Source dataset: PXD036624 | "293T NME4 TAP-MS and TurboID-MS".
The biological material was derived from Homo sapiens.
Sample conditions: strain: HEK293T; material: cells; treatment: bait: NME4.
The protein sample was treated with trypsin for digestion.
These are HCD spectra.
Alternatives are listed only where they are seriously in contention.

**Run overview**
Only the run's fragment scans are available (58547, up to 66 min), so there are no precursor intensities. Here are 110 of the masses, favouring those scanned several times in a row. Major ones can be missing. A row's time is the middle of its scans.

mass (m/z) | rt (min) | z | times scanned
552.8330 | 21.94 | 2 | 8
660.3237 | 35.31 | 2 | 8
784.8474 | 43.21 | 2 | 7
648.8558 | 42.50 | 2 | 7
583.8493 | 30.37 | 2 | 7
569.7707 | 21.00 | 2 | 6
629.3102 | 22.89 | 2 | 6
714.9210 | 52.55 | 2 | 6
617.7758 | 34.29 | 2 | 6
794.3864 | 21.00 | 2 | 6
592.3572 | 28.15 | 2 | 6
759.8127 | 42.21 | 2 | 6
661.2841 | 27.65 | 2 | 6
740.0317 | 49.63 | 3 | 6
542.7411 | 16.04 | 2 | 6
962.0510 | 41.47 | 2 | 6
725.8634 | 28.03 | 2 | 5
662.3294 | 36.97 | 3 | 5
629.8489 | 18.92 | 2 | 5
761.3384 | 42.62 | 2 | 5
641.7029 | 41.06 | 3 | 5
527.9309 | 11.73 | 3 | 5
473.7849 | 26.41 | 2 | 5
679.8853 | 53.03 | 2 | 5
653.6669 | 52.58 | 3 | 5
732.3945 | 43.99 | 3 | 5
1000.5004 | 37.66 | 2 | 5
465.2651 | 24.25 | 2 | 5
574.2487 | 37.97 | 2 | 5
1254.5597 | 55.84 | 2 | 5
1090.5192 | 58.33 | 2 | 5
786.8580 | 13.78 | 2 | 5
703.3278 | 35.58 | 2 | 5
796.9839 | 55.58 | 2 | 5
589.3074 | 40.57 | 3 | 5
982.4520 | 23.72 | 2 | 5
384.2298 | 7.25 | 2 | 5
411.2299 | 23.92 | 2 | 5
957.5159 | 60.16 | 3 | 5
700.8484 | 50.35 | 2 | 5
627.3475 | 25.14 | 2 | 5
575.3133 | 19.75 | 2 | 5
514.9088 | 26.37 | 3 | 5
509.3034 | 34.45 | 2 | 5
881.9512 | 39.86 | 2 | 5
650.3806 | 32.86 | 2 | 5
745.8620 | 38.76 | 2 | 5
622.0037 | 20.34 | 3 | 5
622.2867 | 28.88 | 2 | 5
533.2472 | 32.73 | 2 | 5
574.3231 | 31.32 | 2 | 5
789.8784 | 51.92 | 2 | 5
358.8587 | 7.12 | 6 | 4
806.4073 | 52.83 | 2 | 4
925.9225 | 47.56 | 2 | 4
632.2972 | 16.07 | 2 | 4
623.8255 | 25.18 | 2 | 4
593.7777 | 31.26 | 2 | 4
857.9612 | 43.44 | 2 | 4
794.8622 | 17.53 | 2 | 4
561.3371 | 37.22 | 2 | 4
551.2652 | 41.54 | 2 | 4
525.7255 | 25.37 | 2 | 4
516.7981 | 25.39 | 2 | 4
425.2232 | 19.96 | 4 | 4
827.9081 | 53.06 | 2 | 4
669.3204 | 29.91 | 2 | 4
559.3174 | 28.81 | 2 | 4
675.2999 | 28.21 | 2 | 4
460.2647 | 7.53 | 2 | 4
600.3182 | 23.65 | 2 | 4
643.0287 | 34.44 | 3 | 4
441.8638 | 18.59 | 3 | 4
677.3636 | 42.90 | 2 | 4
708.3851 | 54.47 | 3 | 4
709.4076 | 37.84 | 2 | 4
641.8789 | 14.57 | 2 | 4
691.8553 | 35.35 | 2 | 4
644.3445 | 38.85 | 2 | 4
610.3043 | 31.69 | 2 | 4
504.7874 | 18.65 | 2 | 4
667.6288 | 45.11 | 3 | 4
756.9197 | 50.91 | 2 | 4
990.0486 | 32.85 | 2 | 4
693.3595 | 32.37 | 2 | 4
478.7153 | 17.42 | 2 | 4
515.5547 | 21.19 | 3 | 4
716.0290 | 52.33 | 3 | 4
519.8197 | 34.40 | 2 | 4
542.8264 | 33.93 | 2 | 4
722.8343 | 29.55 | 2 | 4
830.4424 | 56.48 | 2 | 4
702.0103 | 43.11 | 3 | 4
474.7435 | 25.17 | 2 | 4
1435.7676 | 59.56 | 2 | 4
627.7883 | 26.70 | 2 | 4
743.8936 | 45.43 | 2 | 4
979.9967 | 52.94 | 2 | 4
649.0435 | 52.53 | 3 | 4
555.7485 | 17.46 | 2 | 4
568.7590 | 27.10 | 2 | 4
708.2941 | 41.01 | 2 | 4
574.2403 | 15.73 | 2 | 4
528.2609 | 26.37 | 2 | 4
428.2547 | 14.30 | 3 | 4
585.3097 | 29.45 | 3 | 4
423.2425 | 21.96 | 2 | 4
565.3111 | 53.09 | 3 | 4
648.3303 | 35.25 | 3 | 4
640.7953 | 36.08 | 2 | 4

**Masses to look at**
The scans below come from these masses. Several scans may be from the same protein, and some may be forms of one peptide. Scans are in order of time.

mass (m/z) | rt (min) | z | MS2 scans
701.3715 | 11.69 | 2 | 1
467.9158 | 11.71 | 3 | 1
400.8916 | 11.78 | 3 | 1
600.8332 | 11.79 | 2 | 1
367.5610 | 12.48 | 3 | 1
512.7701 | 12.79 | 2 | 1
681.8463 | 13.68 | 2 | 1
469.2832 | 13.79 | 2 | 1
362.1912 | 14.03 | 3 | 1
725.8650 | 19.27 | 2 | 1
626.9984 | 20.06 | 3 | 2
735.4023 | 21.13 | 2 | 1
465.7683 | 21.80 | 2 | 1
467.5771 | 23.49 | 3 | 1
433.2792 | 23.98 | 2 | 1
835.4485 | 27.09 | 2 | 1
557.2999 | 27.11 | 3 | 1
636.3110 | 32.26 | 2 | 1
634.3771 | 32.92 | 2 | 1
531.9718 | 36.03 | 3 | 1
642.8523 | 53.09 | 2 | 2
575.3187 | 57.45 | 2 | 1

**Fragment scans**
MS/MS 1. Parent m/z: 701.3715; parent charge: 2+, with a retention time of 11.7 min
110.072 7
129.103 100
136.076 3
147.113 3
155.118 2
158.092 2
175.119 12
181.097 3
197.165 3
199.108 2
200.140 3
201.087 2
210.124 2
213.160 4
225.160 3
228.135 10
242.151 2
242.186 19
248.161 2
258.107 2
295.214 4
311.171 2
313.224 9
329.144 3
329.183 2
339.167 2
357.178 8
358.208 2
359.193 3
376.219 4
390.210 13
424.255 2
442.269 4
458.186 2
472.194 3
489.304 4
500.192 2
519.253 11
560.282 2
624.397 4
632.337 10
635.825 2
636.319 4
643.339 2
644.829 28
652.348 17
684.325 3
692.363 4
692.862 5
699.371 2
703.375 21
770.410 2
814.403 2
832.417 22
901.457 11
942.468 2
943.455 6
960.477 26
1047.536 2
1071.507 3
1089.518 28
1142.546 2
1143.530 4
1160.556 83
Ions assigned: y1-NH3 (158.092) | y1 (175.119) | int. KA (200.140) | int. AE (201.087) | b2-NH3 (225.160) | b2 (242.186) | int. EQ (258.107) | b3-H2O (295.214) | int. KAE-H2O (311.171) | b3 (313.224) | int. AEQ (329.144) | int. KAE (329.183) | y3 (390.210) | b4-H2O (424.255) | b4 (442.269) | int. AEQE (458.186) | y4 (519.253) | y5 (632.337) | y11-H2O²⁺ (635.825) | y11-NH3²⁺ (636.319) | y11²⁺ (644.829) | precursor-H2O²⁺ (692.363) | precursor-NH3²⁺ (692.862) | b6 (699.371) | y6 (703.375) | b7 (770.410) | y7-H2O (814.403) | y7 (832.417) | y8-H2O (942.468) | y8-NH3 (943.455) | y8 (960.477) | y9-H2O (1071.507) | y9 (1089.518) | y10-H2O (1142.546) | y10-NH3 (1143.530) | y10 (1160.556)
Assignment: LKAEQEALESQR
P(correct): 0.99

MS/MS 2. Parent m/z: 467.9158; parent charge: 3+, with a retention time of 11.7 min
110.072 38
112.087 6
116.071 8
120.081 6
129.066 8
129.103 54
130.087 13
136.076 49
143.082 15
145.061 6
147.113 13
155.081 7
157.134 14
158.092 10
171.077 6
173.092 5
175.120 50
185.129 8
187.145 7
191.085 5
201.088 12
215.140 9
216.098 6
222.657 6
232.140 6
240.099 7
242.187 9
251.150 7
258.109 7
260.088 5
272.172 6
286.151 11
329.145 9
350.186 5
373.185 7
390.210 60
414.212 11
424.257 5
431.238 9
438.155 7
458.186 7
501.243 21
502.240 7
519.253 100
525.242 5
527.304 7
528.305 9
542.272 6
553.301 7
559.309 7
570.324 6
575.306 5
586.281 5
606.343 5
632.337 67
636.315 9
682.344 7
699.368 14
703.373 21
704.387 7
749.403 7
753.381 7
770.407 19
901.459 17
The same neutral mass as scan 1, at another charge and at about the same time. Recurring here: that scan's b2, b6, b7, y1, y3, y4, y5 and y6.
Ions assigned: R-NH3 immonium (112.087) | int. AL-CO (157.134) | y1-NH3 (158.092) | int. AE-CO (173.092) | y1 (175.120) | int. AL (185.129) | int. AE (201.088) | int. SQ (216.098) | int. EQ-H2O (240.099) | b2 (242.187) | int. EQ (258.109) | y2-NH3 (286.151) | int. AEQ (329.145) | b6²⁺ (350.186) | y3-NH3 (373.185) | y3 (390.210) | b4-H2O (424.257) | int. AEQE (458.186) | y4-H2O (501.243) | y4 (519.253) | b5-NH3 (553.301) | b5 (570.324) | y5 (632.337) | y11-NH3²⁺ (636.315) | b6-NH3 (682.344) | b6 (699.368) | y6 (703.373) | b7-NH3 (753.381) | b7 (770.407)
Assignment: LKAEQEALESQR
P(correct): 0.95

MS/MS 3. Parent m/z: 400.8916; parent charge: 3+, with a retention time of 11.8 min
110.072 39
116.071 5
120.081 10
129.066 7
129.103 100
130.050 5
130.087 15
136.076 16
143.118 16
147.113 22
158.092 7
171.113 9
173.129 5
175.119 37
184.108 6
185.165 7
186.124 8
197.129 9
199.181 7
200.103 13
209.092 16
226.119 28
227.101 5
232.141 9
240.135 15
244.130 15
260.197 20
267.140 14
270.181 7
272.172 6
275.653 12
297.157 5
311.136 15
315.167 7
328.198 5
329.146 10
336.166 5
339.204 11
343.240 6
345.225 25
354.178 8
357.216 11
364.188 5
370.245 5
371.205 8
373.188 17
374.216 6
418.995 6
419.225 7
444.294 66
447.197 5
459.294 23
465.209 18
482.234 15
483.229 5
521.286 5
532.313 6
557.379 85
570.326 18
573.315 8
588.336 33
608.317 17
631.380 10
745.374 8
Ions assigned: y1-H2O (129.103) | y1-NH3 (130.087) | y1 (147.113) | b2-H2O (240.135) | y2 (260.197) | b3-H2O (354.178) | y3-H2O (370.245) | y4 (459.294) | b4-H2O (482.234) | b4-NH3 (483.229) | y5-H2O (570.326) | y5 (588.336)
Assignment: EKNQLEAQLK
P(correct): 0.90

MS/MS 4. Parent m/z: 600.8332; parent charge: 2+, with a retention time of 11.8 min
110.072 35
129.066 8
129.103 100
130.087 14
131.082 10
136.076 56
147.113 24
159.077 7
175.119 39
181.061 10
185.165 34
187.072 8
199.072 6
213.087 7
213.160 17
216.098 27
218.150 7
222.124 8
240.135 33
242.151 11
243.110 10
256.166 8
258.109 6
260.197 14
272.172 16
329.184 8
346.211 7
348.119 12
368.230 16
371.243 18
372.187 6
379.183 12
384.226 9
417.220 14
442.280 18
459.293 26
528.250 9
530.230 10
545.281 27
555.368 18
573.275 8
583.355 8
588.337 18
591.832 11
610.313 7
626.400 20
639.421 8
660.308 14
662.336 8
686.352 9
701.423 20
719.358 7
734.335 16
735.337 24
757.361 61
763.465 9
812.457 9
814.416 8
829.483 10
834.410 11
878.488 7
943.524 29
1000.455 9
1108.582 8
Same neutral mass as scan 3, at another charge and at about the same time. The peaks in common include that scan's y1, y2, y4 and y5.
Ions assigned: y1-H2O (129.103) | y1-NH3 (130.087) | y1 (147.113) | b2-H2O (240.135) | y2 (260.197) | b3 (372.187) | y4 (459.293) | y5 (588.337) | precursor-H2O²⁺ (591.832) | y6 (701.423) | y7-NH3 (812.457) | y7 (829.483) | y8 (943.524)
Assignment: EKNQLEAQLK
P(correct): 0.99
Apparently also in the isolation window: SQM[Oxidation]NSQTEDHALAPVR (3+, m/z 600.62): y1 (175.119) | b2 (216.098) | y3 (371.243) | y4 (442.280) | y6 (626.400) | y8 (878.488) | y10 (1108.582)

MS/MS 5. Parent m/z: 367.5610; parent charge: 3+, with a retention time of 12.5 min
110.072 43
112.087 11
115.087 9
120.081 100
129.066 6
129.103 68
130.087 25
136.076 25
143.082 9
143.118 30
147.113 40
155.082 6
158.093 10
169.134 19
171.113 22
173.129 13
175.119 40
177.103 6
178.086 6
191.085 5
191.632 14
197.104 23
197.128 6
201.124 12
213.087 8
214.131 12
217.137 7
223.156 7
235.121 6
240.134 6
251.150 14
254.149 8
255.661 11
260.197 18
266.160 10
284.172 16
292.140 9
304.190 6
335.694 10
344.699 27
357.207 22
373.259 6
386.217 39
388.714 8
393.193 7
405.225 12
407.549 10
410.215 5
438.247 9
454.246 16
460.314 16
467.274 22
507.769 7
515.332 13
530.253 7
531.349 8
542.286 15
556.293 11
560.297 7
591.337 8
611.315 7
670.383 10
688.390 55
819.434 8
Ions assigned: y1-H2O (129.103) | y1-NH3 (130.087) | y1 (147.113) | y2 (260.197) | y7-NH3²⁺ (386.217) | y4 (460.314) | y5 (531.349)
Assignment: LKAQEASLIK
P(correct): 0.90

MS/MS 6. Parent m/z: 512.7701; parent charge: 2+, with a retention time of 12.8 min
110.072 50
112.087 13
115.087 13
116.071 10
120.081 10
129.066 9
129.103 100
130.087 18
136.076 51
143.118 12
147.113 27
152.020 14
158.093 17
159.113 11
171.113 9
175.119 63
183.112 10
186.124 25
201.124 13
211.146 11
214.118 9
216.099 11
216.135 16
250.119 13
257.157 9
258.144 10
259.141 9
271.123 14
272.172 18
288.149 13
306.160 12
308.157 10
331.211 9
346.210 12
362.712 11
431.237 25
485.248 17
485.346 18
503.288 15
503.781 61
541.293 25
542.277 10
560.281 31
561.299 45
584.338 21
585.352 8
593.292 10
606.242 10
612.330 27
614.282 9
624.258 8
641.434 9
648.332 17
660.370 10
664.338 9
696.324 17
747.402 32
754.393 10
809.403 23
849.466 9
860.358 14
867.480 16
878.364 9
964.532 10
Ions assigned: F immonium (120.081) | y1-H2O (129.103) | y1-NH3 (130.087) | y1 (147.113) | b2 (216.135) | y6 (696.324) | y7 (809.403)
Assignment: SKIEDAFSK
P(correct): 0.90

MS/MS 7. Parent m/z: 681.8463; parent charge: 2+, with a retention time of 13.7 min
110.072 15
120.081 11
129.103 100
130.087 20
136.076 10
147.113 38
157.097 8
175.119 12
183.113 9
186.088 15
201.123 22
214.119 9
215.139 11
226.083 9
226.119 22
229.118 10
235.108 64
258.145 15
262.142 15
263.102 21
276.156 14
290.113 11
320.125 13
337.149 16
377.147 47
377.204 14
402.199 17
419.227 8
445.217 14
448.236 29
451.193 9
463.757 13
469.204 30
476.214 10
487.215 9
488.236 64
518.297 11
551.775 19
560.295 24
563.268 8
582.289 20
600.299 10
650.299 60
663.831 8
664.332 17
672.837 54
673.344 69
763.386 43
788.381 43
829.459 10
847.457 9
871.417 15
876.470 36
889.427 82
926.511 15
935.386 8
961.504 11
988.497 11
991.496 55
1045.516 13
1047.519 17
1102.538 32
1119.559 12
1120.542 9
Ions assigned: y1-H2O (129.103) | y1-NH3 (130.087) | y1 (147.113) | b2-H2O (226.083) | y2-H2O (258.145) | y2 (276.156) | y3 (377.204) | b4-H2O (469.204) | b4 (487.215) | y10²⁺ (560.295) | y5 (563.268) | b5-H2O (582.289) | b5 (600.299) | y6 (650.299) | precursor-H2O²⁺ (672.837) | precursor-H2O²⁺+i (673.344) | y7 (763.386) | y8 (876.470) | y9 (991.496)
Assignment: ENKDLISDATEK
P(correct): 0.90

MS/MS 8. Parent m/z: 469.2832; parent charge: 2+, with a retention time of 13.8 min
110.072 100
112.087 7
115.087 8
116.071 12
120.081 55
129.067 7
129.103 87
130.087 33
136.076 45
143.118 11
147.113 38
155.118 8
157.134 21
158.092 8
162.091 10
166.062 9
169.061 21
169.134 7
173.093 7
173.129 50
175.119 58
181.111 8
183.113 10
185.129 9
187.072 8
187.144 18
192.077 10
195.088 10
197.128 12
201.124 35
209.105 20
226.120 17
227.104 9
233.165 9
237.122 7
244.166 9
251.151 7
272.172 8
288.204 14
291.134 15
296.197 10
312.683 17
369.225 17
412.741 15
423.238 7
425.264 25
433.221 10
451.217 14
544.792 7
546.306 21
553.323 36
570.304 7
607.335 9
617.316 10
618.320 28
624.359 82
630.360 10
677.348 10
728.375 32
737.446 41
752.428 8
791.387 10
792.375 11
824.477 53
Ions assigned: H immonium (110.072) | R-NH3 immonium (112.087) | int. LA-CO (157.134) | y1-NH3 (158.092) | a2 (173.129) | y1 (175.119) | b2-H2O (183.113) | int. LA (185.129) | b2 (201.124) | int. HL (251.151) | y2 (288.204) | b3-H2O (296.197) | y5²⁺ (312.683) | y6²⁺ (369.225) | y7²⁺ (412.741) | y3 (425.264) | y4 (553.323) | y5-NH3 (607.335) | y5 (624.359) | y6 (737.446) | y7 (824.477)
Assignment: LSLAQHLR
P(correct): 0.99

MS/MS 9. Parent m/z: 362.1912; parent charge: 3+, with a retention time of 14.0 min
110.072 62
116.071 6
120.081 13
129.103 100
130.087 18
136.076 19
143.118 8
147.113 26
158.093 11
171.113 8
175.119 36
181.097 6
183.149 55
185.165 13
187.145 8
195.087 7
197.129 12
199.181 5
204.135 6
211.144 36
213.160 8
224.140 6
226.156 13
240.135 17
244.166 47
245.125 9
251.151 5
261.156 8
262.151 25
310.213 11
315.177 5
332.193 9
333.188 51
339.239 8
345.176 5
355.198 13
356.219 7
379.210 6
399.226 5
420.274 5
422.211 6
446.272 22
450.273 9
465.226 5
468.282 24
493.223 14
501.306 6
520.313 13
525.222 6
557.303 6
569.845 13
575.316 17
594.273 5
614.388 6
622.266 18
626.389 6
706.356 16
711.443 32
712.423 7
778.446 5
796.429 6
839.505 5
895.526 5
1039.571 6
Ions assigned: H immonium (110.072) | y1-NH3 (158.093) | y1 (175.119) | b2-H2O (224.140) | y2-NH3 (245.125) | y2 (262.151) | y3-H2O (315.177) | y3 (333.188) | b3 (379.210) | y7²⁺ (422.211) | y4 (446.272) | b4-NH3 (493.223) | y5-H2O (557.303) | y5 (575.316) | b5-NH3 (622.266) | y6 (706.356)
Assignment: QLHMELASR
P(correct): 0.99
Apparently also in the isolation window: VPLVAEKPLKEPK (4+, m/z 362.73): y1 (147.113) | b2 (197.129) | y2 (244.166) | b3 (310.213) | y4 (501.306) | y5 (614.388) | y6 (711.443)

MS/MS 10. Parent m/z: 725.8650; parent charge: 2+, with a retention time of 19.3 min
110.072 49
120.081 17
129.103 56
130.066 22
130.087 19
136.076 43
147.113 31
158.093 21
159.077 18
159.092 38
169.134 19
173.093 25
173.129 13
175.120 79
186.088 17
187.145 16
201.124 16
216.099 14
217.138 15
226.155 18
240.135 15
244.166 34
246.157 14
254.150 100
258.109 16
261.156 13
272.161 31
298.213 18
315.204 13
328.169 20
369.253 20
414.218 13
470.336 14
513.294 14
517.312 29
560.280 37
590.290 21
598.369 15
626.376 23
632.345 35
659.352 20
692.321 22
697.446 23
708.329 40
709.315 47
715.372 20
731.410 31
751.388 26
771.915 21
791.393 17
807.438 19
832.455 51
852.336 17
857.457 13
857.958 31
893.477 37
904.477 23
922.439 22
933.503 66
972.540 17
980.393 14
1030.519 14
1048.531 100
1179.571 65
Ions assigned: y1-NH3 (158.093) | b2 (159.077) | y1 (175.120) | a3 (244.166) | b3-H2O (254.150) | b3 (272.161) | y4 (517.312) | y10²⁺ (590.290) | y6 (731.410) | y7 (832.455) | y8 (933.503) | y9-H2O (1030.519) | y9 (1048.531) | y10 (1179.571)
Assignment: GTIMDTTVDVDKR
P(correct): 0.99

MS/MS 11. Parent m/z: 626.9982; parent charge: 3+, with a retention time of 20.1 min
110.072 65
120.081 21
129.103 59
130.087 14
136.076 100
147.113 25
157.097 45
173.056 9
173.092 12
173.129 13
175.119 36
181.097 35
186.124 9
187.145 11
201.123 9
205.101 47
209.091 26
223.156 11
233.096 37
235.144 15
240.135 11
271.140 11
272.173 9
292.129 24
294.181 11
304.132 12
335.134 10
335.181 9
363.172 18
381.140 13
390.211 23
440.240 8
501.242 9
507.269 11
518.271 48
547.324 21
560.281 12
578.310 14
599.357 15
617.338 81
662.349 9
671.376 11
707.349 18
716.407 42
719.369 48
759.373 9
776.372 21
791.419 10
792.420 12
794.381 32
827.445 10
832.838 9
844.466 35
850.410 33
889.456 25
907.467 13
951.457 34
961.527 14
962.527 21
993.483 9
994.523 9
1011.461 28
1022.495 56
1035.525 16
Ions assigned: H immonium (110.072) | y1 (175.119) | b3 (271.140) | y3 (390.211) | y4-NH3 (501.242) | b5 (507.269) | y4 (518.271) | b6 (578.310) | y5 (617.338) | b7 (707.349) | y6 (716.407) | b8-H2O (776.372) | b8 (794.381) | y7-NH3 (827.445) | y7 (844.466) | b9-H2O (889.456) | b9 (907.467) | b10 (1035.525)
Assignment: AAQVHAESLQQVVQSQR
P(correct): 0.99

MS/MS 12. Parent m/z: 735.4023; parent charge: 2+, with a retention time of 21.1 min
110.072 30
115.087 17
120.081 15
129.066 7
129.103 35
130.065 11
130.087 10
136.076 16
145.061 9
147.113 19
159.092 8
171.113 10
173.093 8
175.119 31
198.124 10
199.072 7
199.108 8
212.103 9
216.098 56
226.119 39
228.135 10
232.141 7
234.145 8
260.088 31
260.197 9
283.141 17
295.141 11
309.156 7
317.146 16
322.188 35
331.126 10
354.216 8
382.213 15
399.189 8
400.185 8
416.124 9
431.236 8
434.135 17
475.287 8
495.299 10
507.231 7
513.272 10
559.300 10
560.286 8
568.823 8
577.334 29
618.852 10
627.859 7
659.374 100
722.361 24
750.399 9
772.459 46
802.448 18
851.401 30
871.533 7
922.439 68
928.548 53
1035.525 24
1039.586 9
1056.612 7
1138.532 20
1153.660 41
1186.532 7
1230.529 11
Ions assigned: y1-H2O (129.103) | y1-NH3 (130.087) | y1 (147.113) | b2-NH3 (199.072) | b2 (216.098) | y2 (260.197) | int. PQG (283.141) | b3 (317.146) | int. PQGV (382.213) | int. PSSQ (400.185) | y4 (475.287) | int. PSSQL (513.272) | y11-NH3²⁺ (568.823) | y11²⁺ (577.334) | y12-H2O²⁺ (618.852) | y12²⁺ (627.859) | y6 (659.374) | y7 (772.459) | y8 (871.533) | y9 (928.548) | y10-NH3 (1039.586) | y10 (1056.612) | y11 (1153.660)
Assignment: TNTPQGVLPSSQLK
P(correct): 0.99

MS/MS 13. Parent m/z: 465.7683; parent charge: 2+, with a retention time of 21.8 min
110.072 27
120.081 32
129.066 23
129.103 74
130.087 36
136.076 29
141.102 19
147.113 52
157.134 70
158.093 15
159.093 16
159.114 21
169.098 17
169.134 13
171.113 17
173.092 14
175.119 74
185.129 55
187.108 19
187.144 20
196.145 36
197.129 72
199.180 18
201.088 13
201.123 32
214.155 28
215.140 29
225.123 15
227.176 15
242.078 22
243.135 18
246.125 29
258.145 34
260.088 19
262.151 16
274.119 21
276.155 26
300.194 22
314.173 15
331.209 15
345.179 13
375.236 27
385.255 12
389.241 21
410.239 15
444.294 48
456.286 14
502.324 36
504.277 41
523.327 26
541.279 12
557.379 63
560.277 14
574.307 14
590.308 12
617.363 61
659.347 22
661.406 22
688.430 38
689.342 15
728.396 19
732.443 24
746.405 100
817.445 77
Ions assigned: a2 (157.134) | y1-NH3 (158.093) | y1 (175.119) | b2 (185.129) | y2 (262.151) | b3 (314.173) | y3 (375.236) | y4 (504.277) | y5 (617.363) | y6-H2O (728.396) | y6 (746.405) | y7 (817.445)
Assignment: LAELELSR
P(correct): 0.99

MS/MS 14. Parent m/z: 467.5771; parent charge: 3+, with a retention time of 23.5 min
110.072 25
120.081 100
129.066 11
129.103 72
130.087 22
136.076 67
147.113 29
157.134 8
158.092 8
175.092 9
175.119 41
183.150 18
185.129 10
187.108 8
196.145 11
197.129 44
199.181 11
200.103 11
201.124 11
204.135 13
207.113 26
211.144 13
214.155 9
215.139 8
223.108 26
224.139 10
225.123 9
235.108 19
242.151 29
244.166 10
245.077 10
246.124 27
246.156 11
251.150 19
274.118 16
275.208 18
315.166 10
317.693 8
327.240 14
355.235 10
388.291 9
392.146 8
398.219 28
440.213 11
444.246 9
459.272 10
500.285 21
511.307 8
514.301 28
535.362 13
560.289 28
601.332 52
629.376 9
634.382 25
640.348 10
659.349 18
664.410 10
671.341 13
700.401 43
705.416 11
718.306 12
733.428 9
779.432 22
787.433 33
Ions assigned: F immonium (120.081) | y1-H2O (129.103) | y1-NH3 (130.087) | Y immonium (136.076) | y1 (147.113) | a2 (214.155) | b2-H2O (224.139) | b2-NH3 (225.123) | b2 (242.151) | y2 (275.208) | y3 (388.291) | int. DEF (392.146) | b4-H2O (440.213) | y4 (535.362) | y5 (664.410) | b6-H2O (718.306) | y6 (779.432)
Assignment: QLESYDEFIKK as its M+1 isotope
P(correct): 0.99

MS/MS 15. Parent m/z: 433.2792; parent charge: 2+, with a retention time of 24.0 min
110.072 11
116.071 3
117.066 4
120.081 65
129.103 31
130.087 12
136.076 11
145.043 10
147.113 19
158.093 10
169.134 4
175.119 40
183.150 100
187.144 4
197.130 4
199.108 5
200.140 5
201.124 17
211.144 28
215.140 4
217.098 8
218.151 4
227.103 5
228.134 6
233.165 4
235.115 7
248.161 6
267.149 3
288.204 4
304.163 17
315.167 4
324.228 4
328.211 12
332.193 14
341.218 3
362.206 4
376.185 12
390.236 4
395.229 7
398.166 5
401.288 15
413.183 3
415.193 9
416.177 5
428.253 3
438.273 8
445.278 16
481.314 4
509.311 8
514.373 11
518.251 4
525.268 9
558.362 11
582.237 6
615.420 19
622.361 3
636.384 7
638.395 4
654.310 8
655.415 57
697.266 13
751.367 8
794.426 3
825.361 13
Ions assigned: y1-H2O (129.103) | y1-NH3 (130.087) | y1 (147.113) | a2 (183.150) | b2 (211.144) | y3-NH3 (315.167) | int. PLI (324.228) | y6²⁺ (328.211) | y3 (332.193) | y4-NH3 (428.253) | y4 (445.278) | int. PLIGQ (509.311) | y5 (558.362) | y6-NH3 (638.395) | y6 (655.415)
Assignment: LPPLIGQK
P(correct): 0.99

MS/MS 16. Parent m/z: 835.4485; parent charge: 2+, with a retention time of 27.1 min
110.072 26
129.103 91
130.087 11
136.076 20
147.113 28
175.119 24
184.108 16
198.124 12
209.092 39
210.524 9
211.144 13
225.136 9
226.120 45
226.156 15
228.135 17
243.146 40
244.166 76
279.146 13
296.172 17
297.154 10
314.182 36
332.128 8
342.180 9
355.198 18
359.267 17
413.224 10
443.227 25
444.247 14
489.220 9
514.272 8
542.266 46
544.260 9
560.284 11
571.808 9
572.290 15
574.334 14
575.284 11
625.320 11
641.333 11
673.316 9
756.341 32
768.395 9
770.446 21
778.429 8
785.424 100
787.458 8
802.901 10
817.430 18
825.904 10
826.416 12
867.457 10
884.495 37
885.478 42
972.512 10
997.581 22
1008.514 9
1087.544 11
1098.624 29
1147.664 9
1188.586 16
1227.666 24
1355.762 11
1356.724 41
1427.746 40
Ions assigned: y1-H2O (129.103) | y1-NH3 (130.087) | y1 (147.113) | int. PL (211.144) | b2-H2O (225.136) | b2-NH3 (226.120) | y2-H2O (226.156) | b2 (243.146) | y2 (244.166) | b3-H2O (296.172) | b3-NH3 (297.154) | b3 (314.182) | int. MAE (332.128) | y3-H2O (355.198) | int. PLMA (413.224) | b4 (443.227) | y4 (444.247) | int. PLMAE (542.266) | y5 (575.284) | b6 (673.316) | b7-H2O (768.395) | y14²⁺ (778.429) | y7 (785.424) | b8-H2O (867.457) | y8 (884.495) | b8 (885.478) | y9 (997.581) | y10 (1098.624) | y11 (1227.666) | y12 (1356.724) | y13 (1427.746)
Assignment: NKAEETIVPLMAEPK
P(correct): 0.99

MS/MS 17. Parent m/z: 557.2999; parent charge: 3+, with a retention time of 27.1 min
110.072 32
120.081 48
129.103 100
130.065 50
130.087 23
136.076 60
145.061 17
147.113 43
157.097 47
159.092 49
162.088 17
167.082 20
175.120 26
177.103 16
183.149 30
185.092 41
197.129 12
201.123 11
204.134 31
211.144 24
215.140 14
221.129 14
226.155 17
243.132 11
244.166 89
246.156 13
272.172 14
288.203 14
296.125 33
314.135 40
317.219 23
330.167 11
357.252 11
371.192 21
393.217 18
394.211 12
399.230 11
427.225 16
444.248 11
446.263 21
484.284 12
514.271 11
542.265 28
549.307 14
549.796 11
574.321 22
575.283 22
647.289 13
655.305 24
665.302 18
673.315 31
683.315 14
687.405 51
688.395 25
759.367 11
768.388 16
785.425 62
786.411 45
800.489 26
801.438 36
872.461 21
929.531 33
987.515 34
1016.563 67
Same neutral mass as scan 16, in a different charge state and at about the same time. The peaks in common include that scan's b6, y1, y2, y4, y5 and y7.
Ions assigned: y1-H2O (129.103) | y1-NH3 (130.087) | y1 (147.113) | y2-H2O (226.155) | y2 (244.166) | y7²⁺ (393.217) | y4-NH3 (427.225) | y4 (444.248) | int. PLMAE (542.265) | y5 (575.283) | b6-H2O (655.305) | b6 (673.315) | b7-H2O (768.388) | y7 (785.425) | b7 (786.411)
Assignment: NKAEETIVPLMAEPK
P(correct): 0.99

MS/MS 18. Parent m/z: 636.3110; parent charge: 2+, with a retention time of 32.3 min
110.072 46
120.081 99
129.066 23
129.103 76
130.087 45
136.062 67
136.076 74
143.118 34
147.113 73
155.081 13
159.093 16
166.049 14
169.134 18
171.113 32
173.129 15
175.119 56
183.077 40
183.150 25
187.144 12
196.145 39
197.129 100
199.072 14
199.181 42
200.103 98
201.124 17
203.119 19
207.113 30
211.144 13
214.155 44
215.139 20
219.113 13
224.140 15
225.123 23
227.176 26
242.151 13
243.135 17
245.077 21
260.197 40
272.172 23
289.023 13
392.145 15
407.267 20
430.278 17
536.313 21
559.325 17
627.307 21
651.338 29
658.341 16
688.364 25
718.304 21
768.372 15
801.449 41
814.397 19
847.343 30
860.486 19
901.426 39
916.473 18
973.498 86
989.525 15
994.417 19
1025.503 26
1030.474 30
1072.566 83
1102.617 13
Ions assigned: F immonium (120.081) | y1-H2O (129.103) | y1-NH3 (130.087) | Y immonium (136.076) | y1 (147.113) | a2 (214.155) | b2-H2O (224.140) | b2-NH3 (225.123) | b2 (242.151) | y2 (260.197) | int. DEF (392.145) | y3 (407.267) | y4 (536.313) | precursor-H2O²⁺ (627.307) | y5 (651.338) | b6-H2O (718.304) | y6 (814.397) | b7-H2O (847.343) | y7 (901.426) | b8-H2O (994.417) | y8 (1030.474)
Assignment: QLESYDEFIK
P(correct): 0.99

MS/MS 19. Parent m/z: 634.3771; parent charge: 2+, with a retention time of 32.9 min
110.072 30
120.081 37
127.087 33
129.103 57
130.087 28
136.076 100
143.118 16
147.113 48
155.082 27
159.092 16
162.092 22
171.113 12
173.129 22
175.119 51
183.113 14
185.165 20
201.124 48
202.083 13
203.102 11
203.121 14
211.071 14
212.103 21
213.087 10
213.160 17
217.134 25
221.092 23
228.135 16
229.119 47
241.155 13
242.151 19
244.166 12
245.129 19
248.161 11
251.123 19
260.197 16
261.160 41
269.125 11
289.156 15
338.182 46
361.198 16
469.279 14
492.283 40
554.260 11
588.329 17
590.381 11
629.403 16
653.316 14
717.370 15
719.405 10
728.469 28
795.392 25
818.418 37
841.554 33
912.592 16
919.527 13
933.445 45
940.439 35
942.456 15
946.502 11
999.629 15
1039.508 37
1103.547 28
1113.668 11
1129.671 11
Ions assigned: a2 (127.087) | y1-H2O (129.103) | y1-NH3 (130.087) | y1 (147.113) | b2 (155.082) | y2 (260.197) | b3 (269.125) | y5 (629.403) | y6 (728.469) | y7 (841.554) | y8 (912.592) | y9 (999.629) | y10 (1113.668)
Assignment: GPNSALVQQLIK
P(correct): 0.90

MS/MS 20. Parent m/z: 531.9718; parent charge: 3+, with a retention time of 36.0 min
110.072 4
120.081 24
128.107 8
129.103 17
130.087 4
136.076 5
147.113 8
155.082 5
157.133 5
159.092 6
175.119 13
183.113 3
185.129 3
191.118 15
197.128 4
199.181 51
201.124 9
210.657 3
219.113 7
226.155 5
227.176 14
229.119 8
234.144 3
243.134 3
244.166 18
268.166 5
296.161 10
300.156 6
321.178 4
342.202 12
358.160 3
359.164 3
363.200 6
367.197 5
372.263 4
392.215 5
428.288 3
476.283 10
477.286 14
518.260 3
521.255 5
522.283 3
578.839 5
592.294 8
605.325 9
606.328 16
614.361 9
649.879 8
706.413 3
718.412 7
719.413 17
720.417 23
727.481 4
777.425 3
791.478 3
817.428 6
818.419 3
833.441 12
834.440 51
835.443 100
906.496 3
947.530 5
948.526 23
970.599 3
Ions assigned: y1-H2O (129.103) | y1-NH3 (130.087) | y1 (147.113) | a2 (155.082) | W immonium (159.092) | y2-H2O (226.155) | y2 (244.166) | a3 (268.166) | b3 (296.161) | b4 (367.197) | y3 (372.263) | y7²⁺ (428.288) | y8-NH3²⁺ (477.286) | y9²⁺ (578.839) | y10²⁺ (614.361) | y11²⁺ (649.879) | y12²⁺ (706.413) | y6 (727.481) | y8 (970.599)
Assignment: [Gln->pyro-Glu]-QALAAWDKELIKPK
P(correct): 0.99

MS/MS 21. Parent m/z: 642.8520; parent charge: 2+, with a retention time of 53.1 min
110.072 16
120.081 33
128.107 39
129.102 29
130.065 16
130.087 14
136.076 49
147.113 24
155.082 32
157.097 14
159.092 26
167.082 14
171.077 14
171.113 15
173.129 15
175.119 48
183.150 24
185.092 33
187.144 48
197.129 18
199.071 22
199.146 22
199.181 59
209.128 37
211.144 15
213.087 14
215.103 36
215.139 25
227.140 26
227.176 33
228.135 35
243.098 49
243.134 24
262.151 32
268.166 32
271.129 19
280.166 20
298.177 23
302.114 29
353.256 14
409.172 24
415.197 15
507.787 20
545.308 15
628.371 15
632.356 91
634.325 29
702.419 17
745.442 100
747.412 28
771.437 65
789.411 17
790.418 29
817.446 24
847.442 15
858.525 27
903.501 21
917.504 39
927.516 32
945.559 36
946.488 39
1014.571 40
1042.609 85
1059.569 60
Ions assigned: W immonium (159.092) | y1 (175.119) | b2 (302.114) | b3 (415.197) | precursor-NH3²⁺ (634.325) | y7 (771.437)
Assignment: WDLVPLSELGR
P(correct): 0.90

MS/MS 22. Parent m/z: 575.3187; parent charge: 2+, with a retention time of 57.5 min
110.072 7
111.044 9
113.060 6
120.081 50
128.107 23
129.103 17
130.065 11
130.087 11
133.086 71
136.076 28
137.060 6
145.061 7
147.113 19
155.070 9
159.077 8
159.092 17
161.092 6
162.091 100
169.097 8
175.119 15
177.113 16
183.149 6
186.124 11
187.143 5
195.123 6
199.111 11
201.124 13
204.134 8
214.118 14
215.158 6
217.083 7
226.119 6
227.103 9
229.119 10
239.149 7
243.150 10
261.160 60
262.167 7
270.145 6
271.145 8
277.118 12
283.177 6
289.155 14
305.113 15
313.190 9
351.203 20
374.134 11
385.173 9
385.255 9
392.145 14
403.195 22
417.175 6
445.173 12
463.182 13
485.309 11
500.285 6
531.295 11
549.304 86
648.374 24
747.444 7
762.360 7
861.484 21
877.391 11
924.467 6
Ions assigned: F immonium (120.081) | y1-H2O (129.103) | y1-NH3 (130.087) | y1 (147.113) | a1 (162.091) | y2-H2O (186.124) | y2 (204.134) | int. VN (214.118) | a2 (261.160) | b2-H2O (271.145) | b2 (289.155) | int. VNV (313.190) | y3 (351.203) | b3 (403.195) | y5-H2O (531.295) | y5 (549.304) | y6 (648.374) | y7 (747.444) | y8 (861.484)
Assignment: [Acetyl]-FVNVVPTFGK
P(correct): 0.80

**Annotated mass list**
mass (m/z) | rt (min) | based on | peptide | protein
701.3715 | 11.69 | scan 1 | LKAEQEALESQR | CEP350
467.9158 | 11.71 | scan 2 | LKAEQEALESQR | CEP350
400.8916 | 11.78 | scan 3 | EKNQLEAQLK | CEP350
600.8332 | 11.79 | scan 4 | EKNQLEAQLK | CEP350
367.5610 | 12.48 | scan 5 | LKAQEASLIK | CEP350
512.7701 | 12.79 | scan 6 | SKIEDAFSK | CEP350
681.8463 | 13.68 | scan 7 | ENKDLISDATEK | CEP350
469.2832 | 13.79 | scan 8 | LSLAQHLR | POLRMT
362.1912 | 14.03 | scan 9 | QLHMELASR | POLRMT
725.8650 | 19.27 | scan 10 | GTIMDTTVDVDKR | DHRS7B
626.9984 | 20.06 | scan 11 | AAQVHAESLQQVVQSQR | CEP350
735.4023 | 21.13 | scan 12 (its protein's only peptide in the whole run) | TNTPQGVLPSSQLK | CDK13 (rests on one peptide)
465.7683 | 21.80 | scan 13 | LAELELSR | CEP350
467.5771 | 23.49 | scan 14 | QLESYDEFIKK as its M+1 isotope | CEP350
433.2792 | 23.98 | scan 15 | LPPLIGQK | GSAP
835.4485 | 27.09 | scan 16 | NKAEETIVPLMAEPK | CEP350
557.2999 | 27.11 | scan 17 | NKAEETIVPLMAEPK | CEP350
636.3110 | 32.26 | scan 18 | QLESYDEFIK | CEP350
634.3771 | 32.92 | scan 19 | GPNSALVQQLIK | PPP6R3
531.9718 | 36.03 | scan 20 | [Gln->pyro-Glu]-QALAAWDKELIKPK | CEP350
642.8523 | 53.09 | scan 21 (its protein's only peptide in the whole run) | WDLVPLSELGR | GALNT11 (rests on one peptide)
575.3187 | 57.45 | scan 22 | [Acetyl]-FVNVVPTFGK (uncertain) | FAU, if the peptide is right

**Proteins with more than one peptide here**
- Scans 1, 2, 3, 4, 5, 6, 7, 11, 13, 14, 16, 17, 18 and 20: 11 peptides of Centrosome-associated protein 350 (CEP350, Q5VT06). These scans cover residues 1385-1396, 1405-1421, 1895-1908, 2083-2103, 2269-2277, 2665-2676, 2726-2735, 2854-2861 and 2889-2903 of its 3117 residues.
- Scans 8 and 9: 2 peptides of DNA-directed RNA polymerase, mitochondrial (POLRMT, O00411). These scans cover residues 403-411 and 783-790 of its 1230 residues.